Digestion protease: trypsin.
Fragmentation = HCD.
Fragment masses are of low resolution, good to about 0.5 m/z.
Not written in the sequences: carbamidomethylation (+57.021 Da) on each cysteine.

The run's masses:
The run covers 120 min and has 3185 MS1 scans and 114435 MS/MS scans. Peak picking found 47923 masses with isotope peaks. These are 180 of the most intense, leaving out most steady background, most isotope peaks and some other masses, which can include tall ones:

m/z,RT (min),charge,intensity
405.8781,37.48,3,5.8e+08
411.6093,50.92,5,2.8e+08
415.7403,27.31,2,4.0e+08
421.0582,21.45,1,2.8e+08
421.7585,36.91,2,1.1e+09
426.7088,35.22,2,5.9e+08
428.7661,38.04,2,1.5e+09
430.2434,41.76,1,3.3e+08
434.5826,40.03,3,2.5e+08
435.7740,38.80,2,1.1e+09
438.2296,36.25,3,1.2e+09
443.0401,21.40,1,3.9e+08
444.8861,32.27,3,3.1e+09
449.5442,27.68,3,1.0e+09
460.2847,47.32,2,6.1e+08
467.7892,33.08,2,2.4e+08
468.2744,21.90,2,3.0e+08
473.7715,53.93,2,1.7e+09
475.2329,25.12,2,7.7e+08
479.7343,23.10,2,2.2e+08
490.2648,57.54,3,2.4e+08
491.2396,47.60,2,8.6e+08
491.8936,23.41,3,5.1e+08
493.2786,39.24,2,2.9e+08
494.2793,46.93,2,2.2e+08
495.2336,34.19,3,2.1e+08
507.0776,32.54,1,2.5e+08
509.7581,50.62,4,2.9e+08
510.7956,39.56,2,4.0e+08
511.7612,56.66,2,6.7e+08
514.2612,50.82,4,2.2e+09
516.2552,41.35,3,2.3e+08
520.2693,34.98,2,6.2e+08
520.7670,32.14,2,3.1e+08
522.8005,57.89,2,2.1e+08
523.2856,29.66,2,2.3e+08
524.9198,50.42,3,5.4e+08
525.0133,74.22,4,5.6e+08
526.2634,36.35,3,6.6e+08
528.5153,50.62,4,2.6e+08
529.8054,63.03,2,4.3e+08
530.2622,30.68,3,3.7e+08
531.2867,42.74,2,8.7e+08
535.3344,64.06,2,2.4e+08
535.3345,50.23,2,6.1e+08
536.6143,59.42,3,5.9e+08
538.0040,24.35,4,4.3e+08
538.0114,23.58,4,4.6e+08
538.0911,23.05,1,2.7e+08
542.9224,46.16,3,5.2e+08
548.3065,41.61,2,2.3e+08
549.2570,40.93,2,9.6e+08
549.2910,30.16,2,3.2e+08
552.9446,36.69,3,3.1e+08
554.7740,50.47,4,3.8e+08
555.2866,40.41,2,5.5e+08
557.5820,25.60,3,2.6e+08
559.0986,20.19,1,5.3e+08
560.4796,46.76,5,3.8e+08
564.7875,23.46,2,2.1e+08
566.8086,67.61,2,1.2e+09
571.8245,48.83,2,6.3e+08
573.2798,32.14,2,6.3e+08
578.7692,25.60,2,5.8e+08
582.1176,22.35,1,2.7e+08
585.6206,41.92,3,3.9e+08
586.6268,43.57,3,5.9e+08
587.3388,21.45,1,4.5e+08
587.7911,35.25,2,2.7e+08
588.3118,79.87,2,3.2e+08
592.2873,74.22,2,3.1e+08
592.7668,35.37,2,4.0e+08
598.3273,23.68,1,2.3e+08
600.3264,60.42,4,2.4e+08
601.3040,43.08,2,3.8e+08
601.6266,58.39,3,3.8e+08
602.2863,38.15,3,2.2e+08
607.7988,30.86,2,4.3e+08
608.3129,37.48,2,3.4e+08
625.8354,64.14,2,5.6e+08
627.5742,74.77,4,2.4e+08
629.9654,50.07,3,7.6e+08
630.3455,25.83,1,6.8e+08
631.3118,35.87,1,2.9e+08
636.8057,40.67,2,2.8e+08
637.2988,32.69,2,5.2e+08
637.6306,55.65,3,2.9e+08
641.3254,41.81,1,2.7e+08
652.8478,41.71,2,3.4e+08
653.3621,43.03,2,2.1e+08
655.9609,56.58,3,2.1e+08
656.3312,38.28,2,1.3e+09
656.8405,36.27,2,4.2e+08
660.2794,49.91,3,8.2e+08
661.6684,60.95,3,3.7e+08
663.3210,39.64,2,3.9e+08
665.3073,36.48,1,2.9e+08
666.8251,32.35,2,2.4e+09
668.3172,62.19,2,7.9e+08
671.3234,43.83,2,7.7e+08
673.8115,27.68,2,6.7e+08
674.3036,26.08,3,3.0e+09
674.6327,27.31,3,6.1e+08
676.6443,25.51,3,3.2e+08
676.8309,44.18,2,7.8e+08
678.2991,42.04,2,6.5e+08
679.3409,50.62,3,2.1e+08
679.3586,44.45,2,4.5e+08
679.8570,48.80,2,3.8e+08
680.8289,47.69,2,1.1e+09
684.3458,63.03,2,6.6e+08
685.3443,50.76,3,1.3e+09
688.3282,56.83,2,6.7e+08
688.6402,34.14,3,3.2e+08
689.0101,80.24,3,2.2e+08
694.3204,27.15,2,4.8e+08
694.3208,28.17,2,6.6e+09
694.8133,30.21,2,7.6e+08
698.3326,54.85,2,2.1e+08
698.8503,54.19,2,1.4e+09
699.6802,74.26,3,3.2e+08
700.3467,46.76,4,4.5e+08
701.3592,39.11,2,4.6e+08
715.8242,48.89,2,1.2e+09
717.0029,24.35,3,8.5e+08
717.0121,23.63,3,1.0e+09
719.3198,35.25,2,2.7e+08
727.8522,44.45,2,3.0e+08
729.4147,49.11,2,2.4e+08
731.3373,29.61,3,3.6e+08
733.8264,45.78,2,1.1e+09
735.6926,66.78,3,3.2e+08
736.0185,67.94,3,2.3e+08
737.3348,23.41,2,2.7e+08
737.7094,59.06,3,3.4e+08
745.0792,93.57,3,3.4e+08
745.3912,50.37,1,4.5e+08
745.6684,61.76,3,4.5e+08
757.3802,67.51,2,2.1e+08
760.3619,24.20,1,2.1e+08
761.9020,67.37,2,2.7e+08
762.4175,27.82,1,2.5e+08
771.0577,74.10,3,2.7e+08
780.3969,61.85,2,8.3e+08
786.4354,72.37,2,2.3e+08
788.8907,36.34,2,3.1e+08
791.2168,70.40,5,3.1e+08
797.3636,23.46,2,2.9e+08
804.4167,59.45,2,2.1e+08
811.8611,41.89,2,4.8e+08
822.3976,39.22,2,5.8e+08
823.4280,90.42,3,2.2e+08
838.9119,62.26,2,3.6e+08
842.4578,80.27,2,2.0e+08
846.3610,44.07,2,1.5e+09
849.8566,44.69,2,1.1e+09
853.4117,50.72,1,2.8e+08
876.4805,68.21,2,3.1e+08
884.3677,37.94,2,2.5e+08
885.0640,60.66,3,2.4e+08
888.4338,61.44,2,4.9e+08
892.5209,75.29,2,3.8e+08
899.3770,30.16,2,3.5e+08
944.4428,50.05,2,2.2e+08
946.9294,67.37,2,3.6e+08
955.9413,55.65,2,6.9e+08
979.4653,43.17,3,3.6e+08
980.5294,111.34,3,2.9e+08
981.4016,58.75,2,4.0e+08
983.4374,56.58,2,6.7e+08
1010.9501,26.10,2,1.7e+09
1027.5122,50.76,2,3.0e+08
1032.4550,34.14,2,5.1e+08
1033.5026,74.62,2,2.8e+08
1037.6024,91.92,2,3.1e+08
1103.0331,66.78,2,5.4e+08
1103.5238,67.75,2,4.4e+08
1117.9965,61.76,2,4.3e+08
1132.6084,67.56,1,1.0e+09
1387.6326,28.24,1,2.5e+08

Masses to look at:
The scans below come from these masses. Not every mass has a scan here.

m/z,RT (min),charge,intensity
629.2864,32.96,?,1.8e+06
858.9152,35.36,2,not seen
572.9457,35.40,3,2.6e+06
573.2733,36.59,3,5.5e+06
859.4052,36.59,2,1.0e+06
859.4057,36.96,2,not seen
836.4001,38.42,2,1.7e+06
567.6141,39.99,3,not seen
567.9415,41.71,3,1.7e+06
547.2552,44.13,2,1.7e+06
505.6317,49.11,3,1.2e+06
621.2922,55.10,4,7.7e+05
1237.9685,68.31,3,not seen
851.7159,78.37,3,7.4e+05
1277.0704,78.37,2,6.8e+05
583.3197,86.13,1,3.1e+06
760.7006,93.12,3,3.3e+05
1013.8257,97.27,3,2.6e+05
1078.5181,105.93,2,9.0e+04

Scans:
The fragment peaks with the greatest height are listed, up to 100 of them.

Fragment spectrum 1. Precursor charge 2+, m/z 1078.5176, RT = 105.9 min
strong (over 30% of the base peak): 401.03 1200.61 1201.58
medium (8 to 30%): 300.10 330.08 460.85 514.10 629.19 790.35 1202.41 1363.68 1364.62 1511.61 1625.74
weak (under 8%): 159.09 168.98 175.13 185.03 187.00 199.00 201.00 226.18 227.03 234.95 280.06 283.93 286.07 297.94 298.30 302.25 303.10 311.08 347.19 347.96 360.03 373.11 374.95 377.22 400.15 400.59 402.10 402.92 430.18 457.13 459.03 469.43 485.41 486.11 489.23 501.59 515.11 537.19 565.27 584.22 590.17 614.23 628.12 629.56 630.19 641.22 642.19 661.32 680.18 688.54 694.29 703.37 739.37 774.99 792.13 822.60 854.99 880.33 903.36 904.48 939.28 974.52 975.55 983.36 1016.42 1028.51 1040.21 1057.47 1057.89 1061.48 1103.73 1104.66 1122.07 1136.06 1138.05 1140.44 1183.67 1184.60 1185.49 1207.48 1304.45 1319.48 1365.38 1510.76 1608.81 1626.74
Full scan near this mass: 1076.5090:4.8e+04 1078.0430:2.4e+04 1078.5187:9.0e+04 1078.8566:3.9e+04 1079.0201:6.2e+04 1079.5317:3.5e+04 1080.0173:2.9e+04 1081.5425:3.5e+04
Peak labels: 175.13 = y1 +R, 303.10 = y2 +Q, 489.23 = y3 +W, 590.17 = y4 +T, 703.37 = y5 +L, 790.35 = y6 +S, 903.36 = y7 +I, 974.52 = y8 +A, 1200.61 = y10 +PE, 1363.68 = y11 +Y, 1510.76 = y12 +F, 1625.74 = y13 +D, 347.19 = b2 +CW, 286.07 = y2-NH3, 1183.67 = y10-NH3, 1608.81 = y13-NH3, 330.08 = b2-NH3, 400.15 = b3-H2O, 514.10 = b4-NH3, 629.19 = b5-NH3, 159.09 = Imm-W, 515.11 = b4-NH3 isotope, 904.48 = y7 isotope, 975.55 = y8 isotope, 1184.60 = y10-NH3 isotope, 1201.58 = y10 isotope, 1364.62 = y11 isotope, 1626.74 = y13 isotope
Best hit: CWALDFYPEAISLTWQR
Conf.: confident
Close rivals: none found

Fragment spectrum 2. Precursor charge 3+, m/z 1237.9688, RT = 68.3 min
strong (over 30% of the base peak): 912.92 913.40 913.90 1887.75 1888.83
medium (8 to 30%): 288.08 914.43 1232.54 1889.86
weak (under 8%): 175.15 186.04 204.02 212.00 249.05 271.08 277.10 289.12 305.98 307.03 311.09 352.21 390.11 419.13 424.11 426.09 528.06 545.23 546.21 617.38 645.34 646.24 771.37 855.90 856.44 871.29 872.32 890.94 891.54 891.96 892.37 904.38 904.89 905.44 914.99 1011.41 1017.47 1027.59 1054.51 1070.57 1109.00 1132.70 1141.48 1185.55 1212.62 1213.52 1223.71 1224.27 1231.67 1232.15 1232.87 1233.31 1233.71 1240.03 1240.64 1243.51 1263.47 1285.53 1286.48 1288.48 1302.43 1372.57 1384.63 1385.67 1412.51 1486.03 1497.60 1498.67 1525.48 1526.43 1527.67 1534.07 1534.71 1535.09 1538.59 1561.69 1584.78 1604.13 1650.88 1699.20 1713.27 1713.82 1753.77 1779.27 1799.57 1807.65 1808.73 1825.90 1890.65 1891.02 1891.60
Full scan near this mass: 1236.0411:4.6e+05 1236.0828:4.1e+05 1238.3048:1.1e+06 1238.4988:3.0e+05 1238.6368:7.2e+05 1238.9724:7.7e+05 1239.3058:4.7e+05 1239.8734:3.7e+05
Peak labels: 175.15 = y1 +R, 288.08 = y2 +I, 545.23 = y4 +QE, 771.37 = y6 +PE, 912.92 = y15 2+, 1534.71 = y27 2+, 277.10 = b2 +LY, 390.11 = b3 +L, 645.34 = b5 +VR, 1070.57 = b9, 1141.48 = b10 +A, 1212.62 = b11 +A, 1887.75 = b17, 271.08 = y2-NH3, 1285.53 = y10-NH3, 249.05 = a2, 617.38 = a5, 546.21 = y4 isotope, 646.24 = b5 isotope, 1286.48 = y10-NH3 isotope, 1888.83 = b17 isotope
Best hit: LYLVRPEQAAACSTVLDPNVLVTCNRPEQEIR
Conf.: confident
Close rivals: none found

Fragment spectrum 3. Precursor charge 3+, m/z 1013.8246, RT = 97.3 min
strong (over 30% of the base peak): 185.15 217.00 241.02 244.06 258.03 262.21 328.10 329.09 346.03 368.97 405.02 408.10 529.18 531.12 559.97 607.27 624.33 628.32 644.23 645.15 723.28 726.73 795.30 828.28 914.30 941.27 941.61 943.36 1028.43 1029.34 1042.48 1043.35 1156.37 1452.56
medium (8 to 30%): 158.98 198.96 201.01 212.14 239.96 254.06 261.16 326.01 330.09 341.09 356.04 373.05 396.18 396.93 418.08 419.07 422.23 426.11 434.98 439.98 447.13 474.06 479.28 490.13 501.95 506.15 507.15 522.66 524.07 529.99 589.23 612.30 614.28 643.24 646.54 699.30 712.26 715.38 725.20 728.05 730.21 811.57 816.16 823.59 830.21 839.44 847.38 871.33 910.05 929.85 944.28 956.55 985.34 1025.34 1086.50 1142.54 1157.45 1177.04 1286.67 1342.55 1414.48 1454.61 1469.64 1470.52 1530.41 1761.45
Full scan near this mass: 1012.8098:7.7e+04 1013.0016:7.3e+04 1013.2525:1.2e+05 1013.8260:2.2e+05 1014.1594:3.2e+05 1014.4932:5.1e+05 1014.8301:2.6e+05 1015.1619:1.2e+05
Peak labels: 261.16 = y2 +NK, 408.10 = y3 +F, 624.33 = y5 +SE, 723.28 = y6 +V, 941.61 = y8 +FA, 1028.43 = y9 +S, 1469.64 = y13, 1142.54 = y21 2+, 628.32 = b6, 828.28 = b8 +EA, 943.36 = b9 +D, 1042.48 = b10 +V, 1156.37 = b11 +N, 1414.48 = b13 +EE, 914.30 = b17 2+, 479.28 = b5-H2O, 944.28 = b9 isotope, 1029.34 = y9 isotope, 1043.35 = b10 isotope, 1157.45 = b11 isotope, 1470.52 = y13 isotope
Best hit: [Carbamyl]-LLGGLMEADVNEEGVQEALSFAVSEFNK
Conf.: doubtful
Close rivals: none found

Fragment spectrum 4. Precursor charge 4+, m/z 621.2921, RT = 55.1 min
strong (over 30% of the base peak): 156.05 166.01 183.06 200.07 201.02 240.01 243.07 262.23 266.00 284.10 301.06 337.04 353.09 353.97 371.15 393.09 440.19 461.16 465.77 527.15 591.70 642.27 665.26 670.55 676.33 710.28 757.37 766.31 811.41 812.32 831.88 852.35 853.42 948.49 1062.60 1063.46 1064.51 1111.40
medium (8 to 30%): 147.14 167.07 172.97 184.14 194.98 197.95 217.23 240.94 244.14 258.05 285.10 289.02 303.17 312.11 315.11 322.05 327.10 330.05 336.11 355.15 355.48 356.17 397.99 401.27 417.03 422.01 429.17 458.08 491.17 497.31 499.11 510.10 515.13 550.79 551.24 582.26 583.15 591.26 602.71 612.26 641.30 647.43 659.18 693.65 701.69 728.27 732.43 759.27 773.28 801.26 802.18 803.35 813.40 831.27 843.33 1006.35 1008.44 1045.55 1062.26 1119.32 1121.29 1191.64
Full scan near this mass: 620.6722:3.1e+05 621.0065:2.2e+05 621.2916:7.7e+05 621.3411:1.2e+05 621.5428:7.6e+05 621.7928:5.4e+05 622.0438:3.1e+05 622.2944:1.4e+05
Peak labels: 147.14 = y1 +K, 284.10 = y2 +H, 710.28 = y6, 811.41 = y7 +T, 948.49 = y8 +H, 1111.40 = y9 +Y, 591.70 = y10 2+ +A, 258.05 = b2 +QE, 371.15 = b3 +L, 458.08 = b4 +S, 659.18 = b6 +SN, 240.01 = b2-H2O, 353.09 = b3-H2O, 440.19 = b4-H2O, 527.15 = b5-H2O, 801.26 = b7-H2O
Best hit: QELSSNCFNYGAYHTLEAIHK
Conf.: confident
Close rivals: none found

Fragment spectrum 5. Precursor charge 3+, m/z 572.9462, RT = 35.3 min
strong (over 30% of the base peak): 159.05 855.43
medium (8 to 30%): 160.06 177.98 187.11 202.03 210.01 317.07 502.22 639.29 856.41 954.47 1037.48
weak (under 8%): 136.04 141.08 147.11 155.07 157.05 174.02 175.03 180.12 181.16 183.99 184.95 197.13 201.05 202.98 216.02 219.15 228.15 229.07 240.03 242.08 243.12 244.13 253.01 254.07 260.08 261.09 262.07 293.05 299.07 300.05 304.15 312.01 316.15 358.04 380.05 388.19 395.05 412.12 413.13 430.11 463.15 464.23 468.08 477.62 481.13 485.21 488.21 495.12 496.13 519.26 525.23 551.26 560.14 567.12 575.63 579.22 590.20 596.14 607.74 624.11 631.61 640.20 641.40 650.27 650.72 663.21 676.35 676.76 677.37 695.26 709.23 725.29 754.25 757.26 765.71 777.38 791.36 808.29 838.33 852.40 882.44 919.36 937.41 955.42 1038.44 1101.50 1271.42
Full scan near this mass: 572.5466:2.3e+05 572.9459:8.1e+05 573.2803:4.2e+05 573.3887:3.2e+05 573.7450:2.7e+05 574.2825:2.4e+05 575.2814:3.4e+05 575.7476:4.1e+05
Peak labels: 147.11 = y1 +K, 260.08 = y2 +I, 502.22 = y5 +NGA, 639.29 = y6 +H, 855.43 = y8 +TD, 954.47 = y9 +V, 1101.50 = y10 +M[Oxidation], 551.26 = y10 2+, 187.11 = b2 +SV, 159.05 = a2, 640.20 = y6 isotope, 856.41 = y8 isotope, 955.42 = y9 isotope
Best hit: SVNSDLM[Oxidation]VTDHNGAIK
Conf.: confident
Close rivals: none found

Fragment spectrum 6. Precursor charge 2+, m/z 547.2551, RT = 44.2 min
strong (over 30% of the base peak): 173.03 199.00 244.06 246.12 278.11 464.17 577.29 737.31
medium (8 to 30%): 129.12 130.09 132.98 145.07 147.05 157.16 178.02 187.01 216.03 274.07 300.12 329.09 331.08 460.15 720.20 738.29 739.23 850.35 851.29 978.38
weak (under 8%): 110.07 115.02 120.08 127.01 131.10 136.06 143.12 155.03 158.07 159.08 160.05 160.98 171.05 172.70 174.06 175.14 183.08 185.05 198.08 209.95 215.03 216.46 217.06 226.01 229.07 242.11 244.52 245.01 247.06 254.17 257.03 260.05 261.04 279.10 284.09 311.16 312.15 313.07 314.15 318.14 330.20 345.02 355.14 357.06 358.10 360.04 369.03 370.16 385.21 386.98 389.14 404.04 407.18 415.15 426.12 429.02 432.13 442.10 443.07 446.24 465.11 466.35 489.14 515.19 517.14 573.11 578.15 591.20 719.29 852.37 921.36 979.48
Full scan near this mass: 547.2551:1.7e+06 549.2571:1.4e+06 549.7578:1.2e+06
Peak labels: 147.05 = y1 +K, 278.11 = y2 +M, 407.18 = y3 +E, 464.17 = y4 +G, 577.29 = y5 +I, 737.31 = y6 +C, 850.35 = y7 +I, 921.36 = y8 +A, 978.38 = y9 +G, 173.03 = b2 +N[Deamidated]G, 244.06 = b3 +A, 357.06 = b4 +I, 517.14 = b5 +C, 129.12 = y1-H2O, 389.14 = y3-H2O, 719.29 = y6-H2O, 720.20 = y6-NH3, 155.03 = b2-H2O, 226.01 = b3-H2O, 145.07 = a2, 216.03 = a3, 329.09 = a4, 465.11 = y4 isotope, 578.15 = y5 isotope, 738.29 = y6 isotope, 851.29 = y7 isotope, 979.48 = y9 isotope
Best hit: N[Deamidated]GAICIGEMK
Conf.: confident
Close rivals: none found

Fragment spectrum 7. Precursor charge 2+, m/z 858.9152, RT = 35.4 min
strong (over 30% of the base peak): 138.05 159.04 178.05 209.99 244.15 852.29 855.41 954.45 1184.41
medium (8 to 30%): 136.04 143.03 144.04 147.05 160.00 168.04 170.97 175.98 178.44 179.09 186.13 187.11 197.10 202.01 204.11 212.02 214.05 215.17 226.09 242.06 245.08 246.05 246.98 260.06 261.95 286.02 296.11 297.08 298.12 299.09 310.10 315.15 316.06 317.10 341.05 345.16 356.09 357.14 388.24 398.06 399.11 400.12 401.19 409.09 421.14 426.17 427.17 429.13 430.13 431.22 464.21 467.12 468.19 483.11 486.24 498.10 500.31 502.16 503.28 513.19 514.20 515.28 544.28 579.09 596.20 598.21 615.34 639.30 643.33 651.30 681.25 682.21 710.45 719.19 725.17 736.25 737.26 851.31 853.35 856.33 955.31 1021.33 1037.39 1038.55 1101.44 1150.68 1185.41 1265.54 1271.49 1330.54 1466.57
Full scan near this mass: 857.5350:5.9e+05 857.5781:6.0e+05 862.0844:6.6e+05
The same neutral mass as scan 5, at another charge and at about the same time. Recurring here: scan 5's b2, y1, y2, y5, y6, y8, y9 and y10.
Peak labels: 147.05 = y1 +K, 260.06 = y2 +I, 388.24 = y4 +GA, 502.16 = y5 +N, 639.30 = y6 +H, 855.41 = y8 +TD, 954.45 = y9 +V, 1101.44 = y10 +M[Oxidation], 187.11 = b2 +SV, 503.28 = b5 +NSD, 486.24 = b5-NH3, 598.21 = b6-H2O, 159.04 = a2, 856.33 = y8 isotope, 955.31 = y9 isotope
Best hit: SVNSDLM[Oxidation]VTDHNGAIK
Conf.: fairly confident
Close rivals: none found

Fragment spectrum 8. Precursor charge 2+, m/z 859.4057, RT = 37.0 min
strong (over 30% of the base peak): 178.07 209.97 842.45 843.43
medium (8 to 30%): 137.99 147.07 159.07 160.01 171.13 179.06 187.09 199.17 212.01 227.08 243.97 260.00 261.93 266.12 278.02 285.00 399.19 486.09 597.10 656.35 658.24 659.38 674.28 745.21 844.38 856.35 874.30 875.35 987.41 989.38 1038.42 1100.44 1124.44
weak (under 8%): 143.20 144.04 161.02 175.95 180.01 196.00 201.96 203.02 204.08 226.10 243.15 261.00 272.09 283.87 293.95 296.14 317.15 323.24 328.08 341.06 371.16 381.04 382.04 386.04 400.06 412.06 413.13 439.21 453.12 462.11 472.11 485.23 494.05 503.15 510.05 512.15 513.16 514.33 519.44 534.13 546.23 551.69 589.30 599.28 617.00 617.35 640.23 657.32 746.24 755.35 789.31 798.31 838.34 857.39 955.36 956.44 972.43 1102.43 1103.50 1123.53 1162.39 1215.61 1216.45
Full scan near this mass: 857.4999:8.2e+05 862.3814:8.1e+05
Against scan 5, this peptide measures about 0.98 Da heavier. Shared peaks include scan 5's b2, y1 and y2.
Peak labels: 147.07 = y1 +K, 260.00 = y2 +I, 640.23 = y6, 755.35 = y7 +D, 856.35 = y8 +T, 955.36 = y9 +V, 1102.43 = y10 +M[Oxidation], 187.09 = b2 +SV, 243.15 = y2-NH3, 838.34 = y8-H2O, 486.09 = b5-NH3, 745.21 = b7-H2O, 159.07 = a2, 857.39 = y8 isotope, 956.44 = y9 isotope, 1103.50 = y10 isotope
Best hit: SVNSDLM[Oxidation]VTDHN[Deamidated]GAIK
Conf.: tentative
Close rivals: none found

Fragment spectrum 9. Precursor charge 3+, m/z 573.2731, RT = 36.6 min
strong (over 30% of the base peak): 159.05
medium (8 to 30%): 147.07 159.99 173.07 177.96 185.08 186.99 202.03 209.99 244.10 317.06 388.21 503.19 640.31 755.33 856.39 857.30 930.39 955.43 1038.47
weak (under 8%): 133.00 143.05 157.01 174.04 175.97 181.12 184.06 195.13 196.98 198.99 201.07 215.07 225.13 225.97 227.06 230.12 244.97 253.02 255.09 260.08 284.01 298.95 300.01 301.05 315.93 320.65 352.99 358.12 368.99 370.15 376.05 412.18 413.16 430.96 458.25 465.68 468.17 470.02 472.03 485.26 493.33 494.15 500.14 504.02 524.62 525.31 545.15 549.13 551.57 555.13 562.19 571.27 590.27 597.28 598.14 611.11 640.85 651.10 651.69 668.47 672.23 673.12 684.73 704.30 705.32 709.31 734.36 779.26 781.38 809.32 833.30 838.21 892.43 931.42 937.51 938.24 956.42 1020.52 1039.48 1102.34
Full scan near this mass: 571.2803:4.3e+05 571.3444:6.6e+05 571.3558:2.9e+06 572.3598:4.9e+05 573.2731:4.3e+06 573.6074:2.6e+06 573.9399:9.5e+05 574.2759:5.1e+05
Against scan 5, this peptide measures about 0.98 Da heavier. The peaks in common include scan 5's b2, y1 and y2.
Peak labels: 147.07 = y1 +K, 260.08 = y2 +I, 388.21 = y4 +GA, 640.31 = y6 +HN[Deamidated], 755.33 = y7 +D, 856.39 = y8 +T, 955.43 = y9 +V, 709.31 = y13 2+, 186.99 = b2 +SV, 159.05 = a2, 503.19 = b5 or y5, 857.30 = y8 isotope, 956.42 = y9 isotope
Best hit: SVNSDLM[Oxidation]VTDHN[Deamidated]GAIK
Conf.: fairly confident
Close rivals: none found

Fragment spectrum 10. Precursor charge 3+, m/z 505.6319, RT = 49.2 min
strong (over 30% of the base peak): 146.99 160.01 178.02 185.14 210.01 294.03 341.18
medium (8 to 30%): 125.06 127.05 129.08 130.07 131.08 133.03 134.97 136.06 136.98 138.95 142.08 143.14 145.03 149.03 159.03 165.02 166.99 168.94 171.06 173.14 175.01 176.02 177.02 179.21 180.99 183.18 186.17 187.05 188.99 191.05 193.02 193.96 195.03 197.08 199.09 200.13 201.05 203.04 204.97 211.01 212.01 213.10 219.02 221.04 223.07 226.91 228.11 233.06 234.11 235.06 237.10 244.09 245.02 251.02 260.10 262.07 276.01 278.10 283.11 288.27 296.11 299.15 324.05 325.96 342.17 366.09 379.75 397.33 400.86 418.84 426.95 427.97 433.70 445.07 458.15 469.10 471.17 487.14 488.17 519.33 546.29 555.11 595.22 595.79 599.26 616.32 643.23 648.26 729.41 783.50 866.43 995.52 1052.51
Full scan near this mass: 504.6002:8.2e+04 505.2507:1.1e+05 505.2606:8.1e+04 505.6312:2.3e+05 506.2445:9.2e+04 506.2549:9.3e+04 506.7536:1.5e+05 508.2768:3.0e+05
Peak labels: 175.01 = y1 +R, 488.17 = y4 +SLL, 616.32 = y5 +Q, 729.41 = y6 +L, 866.43 = y7 +H, 433.70 = y7 2+, 995.52 = y8 +E, 1052.51 = y9 +G, 595.22 = y10 2+ +H, 213.10 = b2 +IV, 599.26 = y5-NH3, 185.14 = a2
Best hit: IVLHGEHLQSLLR
Conf.: confident
Close rivals: none found

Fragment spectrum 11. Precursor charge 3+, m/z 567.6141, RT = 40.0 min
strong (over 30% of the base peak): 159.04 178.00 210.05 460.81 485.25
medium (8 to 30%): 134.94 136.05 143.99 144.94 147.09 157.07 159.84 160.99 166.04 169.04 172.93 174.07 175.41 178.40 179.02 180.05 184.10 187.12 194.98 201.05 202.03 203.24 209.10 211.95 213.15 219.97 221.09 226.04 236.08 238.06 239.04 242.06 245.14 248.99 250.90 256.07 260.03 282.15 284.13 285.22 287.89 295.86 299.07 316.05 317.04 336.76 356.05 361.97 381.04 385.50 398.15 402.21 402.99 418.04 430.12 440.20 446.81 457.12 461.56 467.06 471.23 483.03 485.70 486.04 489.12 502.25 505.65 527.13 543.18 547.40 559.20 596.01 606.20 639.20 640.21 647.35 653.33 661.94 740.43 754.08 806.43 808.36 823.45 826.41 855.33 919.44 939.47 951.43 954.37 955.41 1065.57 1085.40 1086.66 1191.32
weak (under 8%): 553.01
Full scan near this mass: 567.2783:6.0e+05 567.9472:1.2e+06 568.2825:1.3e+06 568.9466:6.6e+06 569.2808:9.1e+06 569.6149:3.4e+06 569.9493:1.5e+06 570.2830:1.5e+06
Compared with scan 7, the neutral mass is about 16.00 Da lighter. Recurring here: that scan's b2, y1, y2, y5, y6, y8 and y9. Moved by the same mass: scan 7's y10 to 1085.40.
Peak labels: 147.09 = y1 +K, 260.03 = y2 +I, 502.25 = y5 +NGA, 639.20 = y6 +H, 855.33 = y8 +TD, 954.37 = y9 +V, 1085.40 = y10 +M, 543.18 = y10 2+, 187.12 = b2 +SV, 169.04 = b2-H2O, 159.04 = a2, 485.25 = b5-H2O or y5-NH3, 955.41 = y9 isotope
Best hit: SVNSDLMVTDHNGAIK
Conf.: confident
Close rivals: none found

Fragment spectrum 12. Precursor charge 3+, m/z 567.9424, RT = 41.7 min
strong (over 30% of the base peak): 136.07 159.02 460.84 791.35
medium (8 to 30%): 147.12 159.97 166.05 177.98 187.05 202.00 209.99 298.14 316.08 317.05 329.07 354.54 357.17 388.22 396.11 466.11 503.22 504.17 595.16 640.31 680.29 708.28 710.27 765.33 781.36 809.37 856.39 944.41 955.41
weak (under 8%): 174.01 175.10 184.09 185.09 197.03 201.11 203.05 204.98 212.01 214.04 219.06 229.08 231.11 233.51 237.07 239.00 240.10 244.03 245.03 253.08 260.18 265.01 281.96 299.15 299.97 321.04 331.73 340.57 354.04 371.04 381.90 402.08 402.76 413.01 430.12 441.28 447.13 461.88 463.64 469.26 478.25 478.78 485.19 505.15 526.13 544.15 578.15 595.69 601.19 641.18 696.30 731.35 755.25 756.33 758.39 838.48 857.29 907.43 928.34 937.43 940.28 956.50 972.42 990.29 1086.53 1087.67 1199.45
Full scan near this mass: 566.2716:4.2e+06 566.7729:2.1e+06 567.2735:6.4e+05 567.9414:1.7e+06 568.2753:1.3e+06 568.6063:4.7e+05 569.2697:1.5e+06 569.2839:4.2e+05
Compared with scan 11, the neutral mass is about 0.98 Da heavier. Recurring here: that scan's b2, y1 and y2.
Peak labels: 147.12 = y1 +K, 260.18 = y2 +I, 166.05 = y3 2+ +A, 388.22 = y4 +G, 640.31 = y6 +HN[Deamidated], 755.25 = y7 +D, 856.39 = y8 +T, 955.41 = y9 +V, 478.25 = y9 2+, 1086.53 = y10 +M, 758.39 = y14 2+, 187.05 = b2 +SV, 159.02 = a2, 503.22 = y5 or b5, 641.18 = y6 isotope, 756.33 = y7 isotope, 857.29 = y8 isotope, 956.50 = y9 isotope, 1087.67 = y10 isotope
Best hit: SVNSDLMVTDHN[Deamidated]GAIK
Conf.: confident
Close rivals: none found

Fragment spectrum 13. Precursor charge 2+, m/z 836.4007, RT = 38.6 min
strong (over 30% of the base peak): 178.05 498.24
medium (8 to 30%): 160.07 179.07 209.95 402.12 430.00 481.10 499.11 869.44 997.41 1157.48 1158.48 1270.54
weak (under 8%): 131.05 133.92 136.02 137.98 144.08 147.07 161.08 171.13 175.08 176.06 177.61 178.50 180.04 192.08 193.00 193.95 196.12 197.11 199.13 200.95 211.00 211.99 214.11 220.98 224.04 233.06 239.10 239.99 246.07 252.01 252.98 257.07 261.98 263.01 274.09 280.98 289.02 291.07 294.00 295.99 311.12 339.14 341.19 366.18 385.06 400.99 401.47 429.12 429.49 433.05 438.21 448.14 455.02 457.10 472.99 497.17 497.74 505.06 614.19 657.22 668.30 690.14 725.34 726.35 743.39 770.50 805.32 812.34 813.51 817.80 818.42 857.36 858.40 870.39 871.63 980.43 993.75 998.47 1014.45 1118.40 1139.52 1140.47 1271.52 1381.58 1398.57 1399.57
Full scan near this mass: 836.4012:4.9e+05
Peak labels: 175.08 = y1 +R, 498.24 = y4 +PPE, 668.30 = y6 +GI, 725.34 = y7 +G, 812.34 = y8 +S, 869.44 = y9 +G, 997.41 = y10 +Q, 1157.48 = y11 +C, 1270.54 = y12 +L, 1398.57 = y13 +Q, 274.09 = b2 +LC, 402.12 = b3 +Q, 481.10 = y4-NH3, 980.43 = y10-NH3, 1139.52 = y11-H2O, 1140.47 = y11-NH3, 1381.58 = y13-NH3, 385.06 = b3-NH3, 497.17 = b4-H2O, 657.22 = b5-H2O, 246.07 = a2, 499.11 = y4 isotope, 726.35 = y7 isotope, 813.51 = y8 isotope, 870.39 = y9 isotope, 998.47 = y10 isotope, 1158.48 = y11 isotope, 1399.57 = y13 isotope
Best hit: LCQLCQGSGGIPPER
Conf.: confident
Close rivals: none found

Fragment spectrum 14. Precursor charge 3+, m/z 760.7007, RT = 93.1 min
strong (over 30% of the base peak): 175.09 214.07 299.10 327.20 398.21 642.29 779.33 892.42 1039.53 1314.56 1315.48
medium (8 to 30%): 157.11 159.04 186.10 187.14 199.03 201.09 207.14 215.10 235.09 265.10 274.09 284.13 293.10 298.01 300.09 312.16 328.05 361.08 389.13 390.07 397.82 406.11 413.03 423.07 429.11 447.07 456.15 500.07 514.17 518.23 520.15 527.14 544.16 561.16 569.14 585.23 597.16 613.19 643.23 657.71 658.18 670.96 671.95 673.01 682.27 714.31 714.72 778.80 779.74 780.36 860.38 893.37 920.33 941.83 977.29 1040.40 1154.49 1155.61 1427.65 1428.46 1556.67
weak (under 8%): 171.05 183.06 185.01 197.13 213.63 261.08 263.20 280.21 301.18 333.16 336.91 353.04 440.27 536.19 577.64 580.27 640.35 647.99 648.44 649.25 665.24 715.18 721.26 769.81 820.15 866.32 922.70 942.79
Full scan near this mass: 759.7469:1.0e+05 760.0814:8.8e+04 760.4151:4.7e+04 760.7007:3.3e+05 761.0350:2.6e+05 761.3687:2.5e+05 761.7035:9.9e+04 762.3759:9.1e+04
Peak labels: 175.09 = y1 +R, 312.16 = y2 +H, 207.14 = y3 2+ +T, 514.17 = y4 +T, 585.23 = y5 +A, 293.10 = y5 2+, 642.29 = y6 +G, 779.33 = y7 +H, 892.42 = y8 +L, 1039.53 = y9 +F, 520.15 = y9 2+, 1154.49 = y10 +D, 577.64 = y10 2+, 1314.56 = y11 +C, 657.71 = y11 2+, 1427.65 = y12 +I, 714.31 = y12 2+, 1556.67 = y13 +E, 778.80 = y13 2+, 860.38 = y14 2+ +Y, 941.83 = y15 2+ +Y, 977.29 = y16 2+ +A, 214.07 = b2 +[Carbamyl]-GI, 327.20 = b3 +L, 398.21 = b4 +A, 561.16 = b5 +Y, 769.81 = y13-H2O 2+, 186.10 = a2, 299.10 = a3, 643.23 = y6 isotope, 893.37 = y8 isotope, 1040.40 = y9 isotope, 1155.61 = y10 isotope, 1315.48 = y11 isotope, 1428.46 = y12 isotope
Best hit: [Carbamyl]-GILAYYEICDFLHGATTHR
Conf.: fairly confident
Close rivals: none found

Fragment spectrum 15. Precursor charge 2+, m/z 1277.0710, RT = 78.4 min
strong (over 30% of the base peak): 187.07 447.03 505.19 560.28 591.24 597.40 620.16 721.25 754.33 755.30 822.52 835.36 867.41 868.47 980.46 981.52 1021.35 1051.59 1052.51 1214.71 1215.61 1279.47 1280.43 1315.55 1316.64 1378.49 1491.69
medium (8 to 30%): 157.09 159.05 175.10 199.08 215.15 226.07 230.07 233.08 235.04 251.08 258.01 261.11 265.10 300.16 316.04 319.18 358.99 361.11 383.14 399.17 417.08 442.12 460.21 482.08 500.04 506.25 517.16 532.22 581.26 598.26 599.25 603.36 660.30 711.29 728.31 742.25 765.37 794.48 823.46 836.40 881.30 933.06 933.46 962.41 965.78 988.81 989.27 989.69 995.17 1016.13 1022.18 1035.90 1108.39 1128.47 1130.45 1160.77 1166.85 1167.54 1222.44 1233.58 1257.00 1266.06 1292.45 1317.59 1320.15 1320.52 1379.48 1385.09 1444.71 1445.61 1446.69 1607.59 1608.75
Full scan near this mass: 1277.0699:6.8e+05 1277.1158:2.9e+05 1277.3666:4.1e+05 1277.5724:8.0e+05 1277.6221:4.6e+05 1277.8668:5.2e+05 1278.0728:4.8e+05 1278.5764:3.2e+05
Peak labels: 319.18 = y3 +GDK, 505.19 = y4 +W, 620.16 = y5 +D, 721.25 = y6 +T, 835.36 = y7 +N, 1021.35 = y8 +W, 1108.39 = y9 +S, 1222.44 = y10 +N, 1279.47 = y11 +G, 1378.49 = y12 +V, 1491.69 = y13 +L, 157.09 = b2 +GV, 383.14 = b4-NH3, 599.25 = b6-NH3, 258.01 = a3, 159.05 = Imm-W, 506.25 = y4 isotope, 836.40 = y7 isotope, 1022.18 = y8 isotope, 1280.43 = y11 isotope, 1379.48 = y12 isotope
Best hit: GVENDTPYWLVGNSWNTDWGDK
Conf.: confident
Close rivals: none found

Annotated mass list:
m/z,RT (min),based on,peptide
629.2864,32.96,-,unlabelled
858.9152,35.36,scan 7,SVNSDLM[Oxidation]VTDHNGAIK
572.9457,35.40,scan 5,SVNSDLM[Oxidation]VTDHNGAIK
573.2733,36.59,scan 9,SVNSDLM[Oxidation]VTDHN[Deamidated]GAIK
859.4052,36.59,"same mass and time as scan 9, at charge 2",SVNSDLM[Oxidation]VTDHN[Deamidated]GAIK
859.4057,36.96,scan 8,SVNSDLM[Oxidation]VTDHN[Deamidated]GAIK (uncertain)
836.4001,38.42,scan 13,LCQLCQGSGGIPPER
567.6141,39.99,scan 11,SVNSDLMVTDHNGAIK
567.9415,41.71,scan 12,SVNSDLMVTDHN[Deamidated]GAIK
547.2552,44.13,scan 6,N[Deamidated]GAICIGEMK
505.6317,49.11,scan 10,IVLHGEHLQSLLR
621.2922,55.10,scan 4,QELSSNCFNYGAYHTLEAIHK
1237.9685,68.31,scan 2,LYLVRPEQAAACSTVLDPNVLVTCNRPEQEIR
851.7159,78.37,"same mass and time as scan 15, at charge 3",GVENDTPYWLVGNSWNTDWGDK
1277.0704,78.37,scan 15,GVENDTPYWLVGNSWNTDWGDK
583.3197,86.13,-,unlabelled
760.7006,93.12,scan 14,[Carbamyl]-GILAYYEICDFLHGATTHR
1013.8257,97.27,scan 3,[Carbamyl]-LLGGLMEADVNEEGVQEALSFAVSEFNK (only a guess)
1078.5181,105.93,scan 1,CWALDFYPEAISLTWQR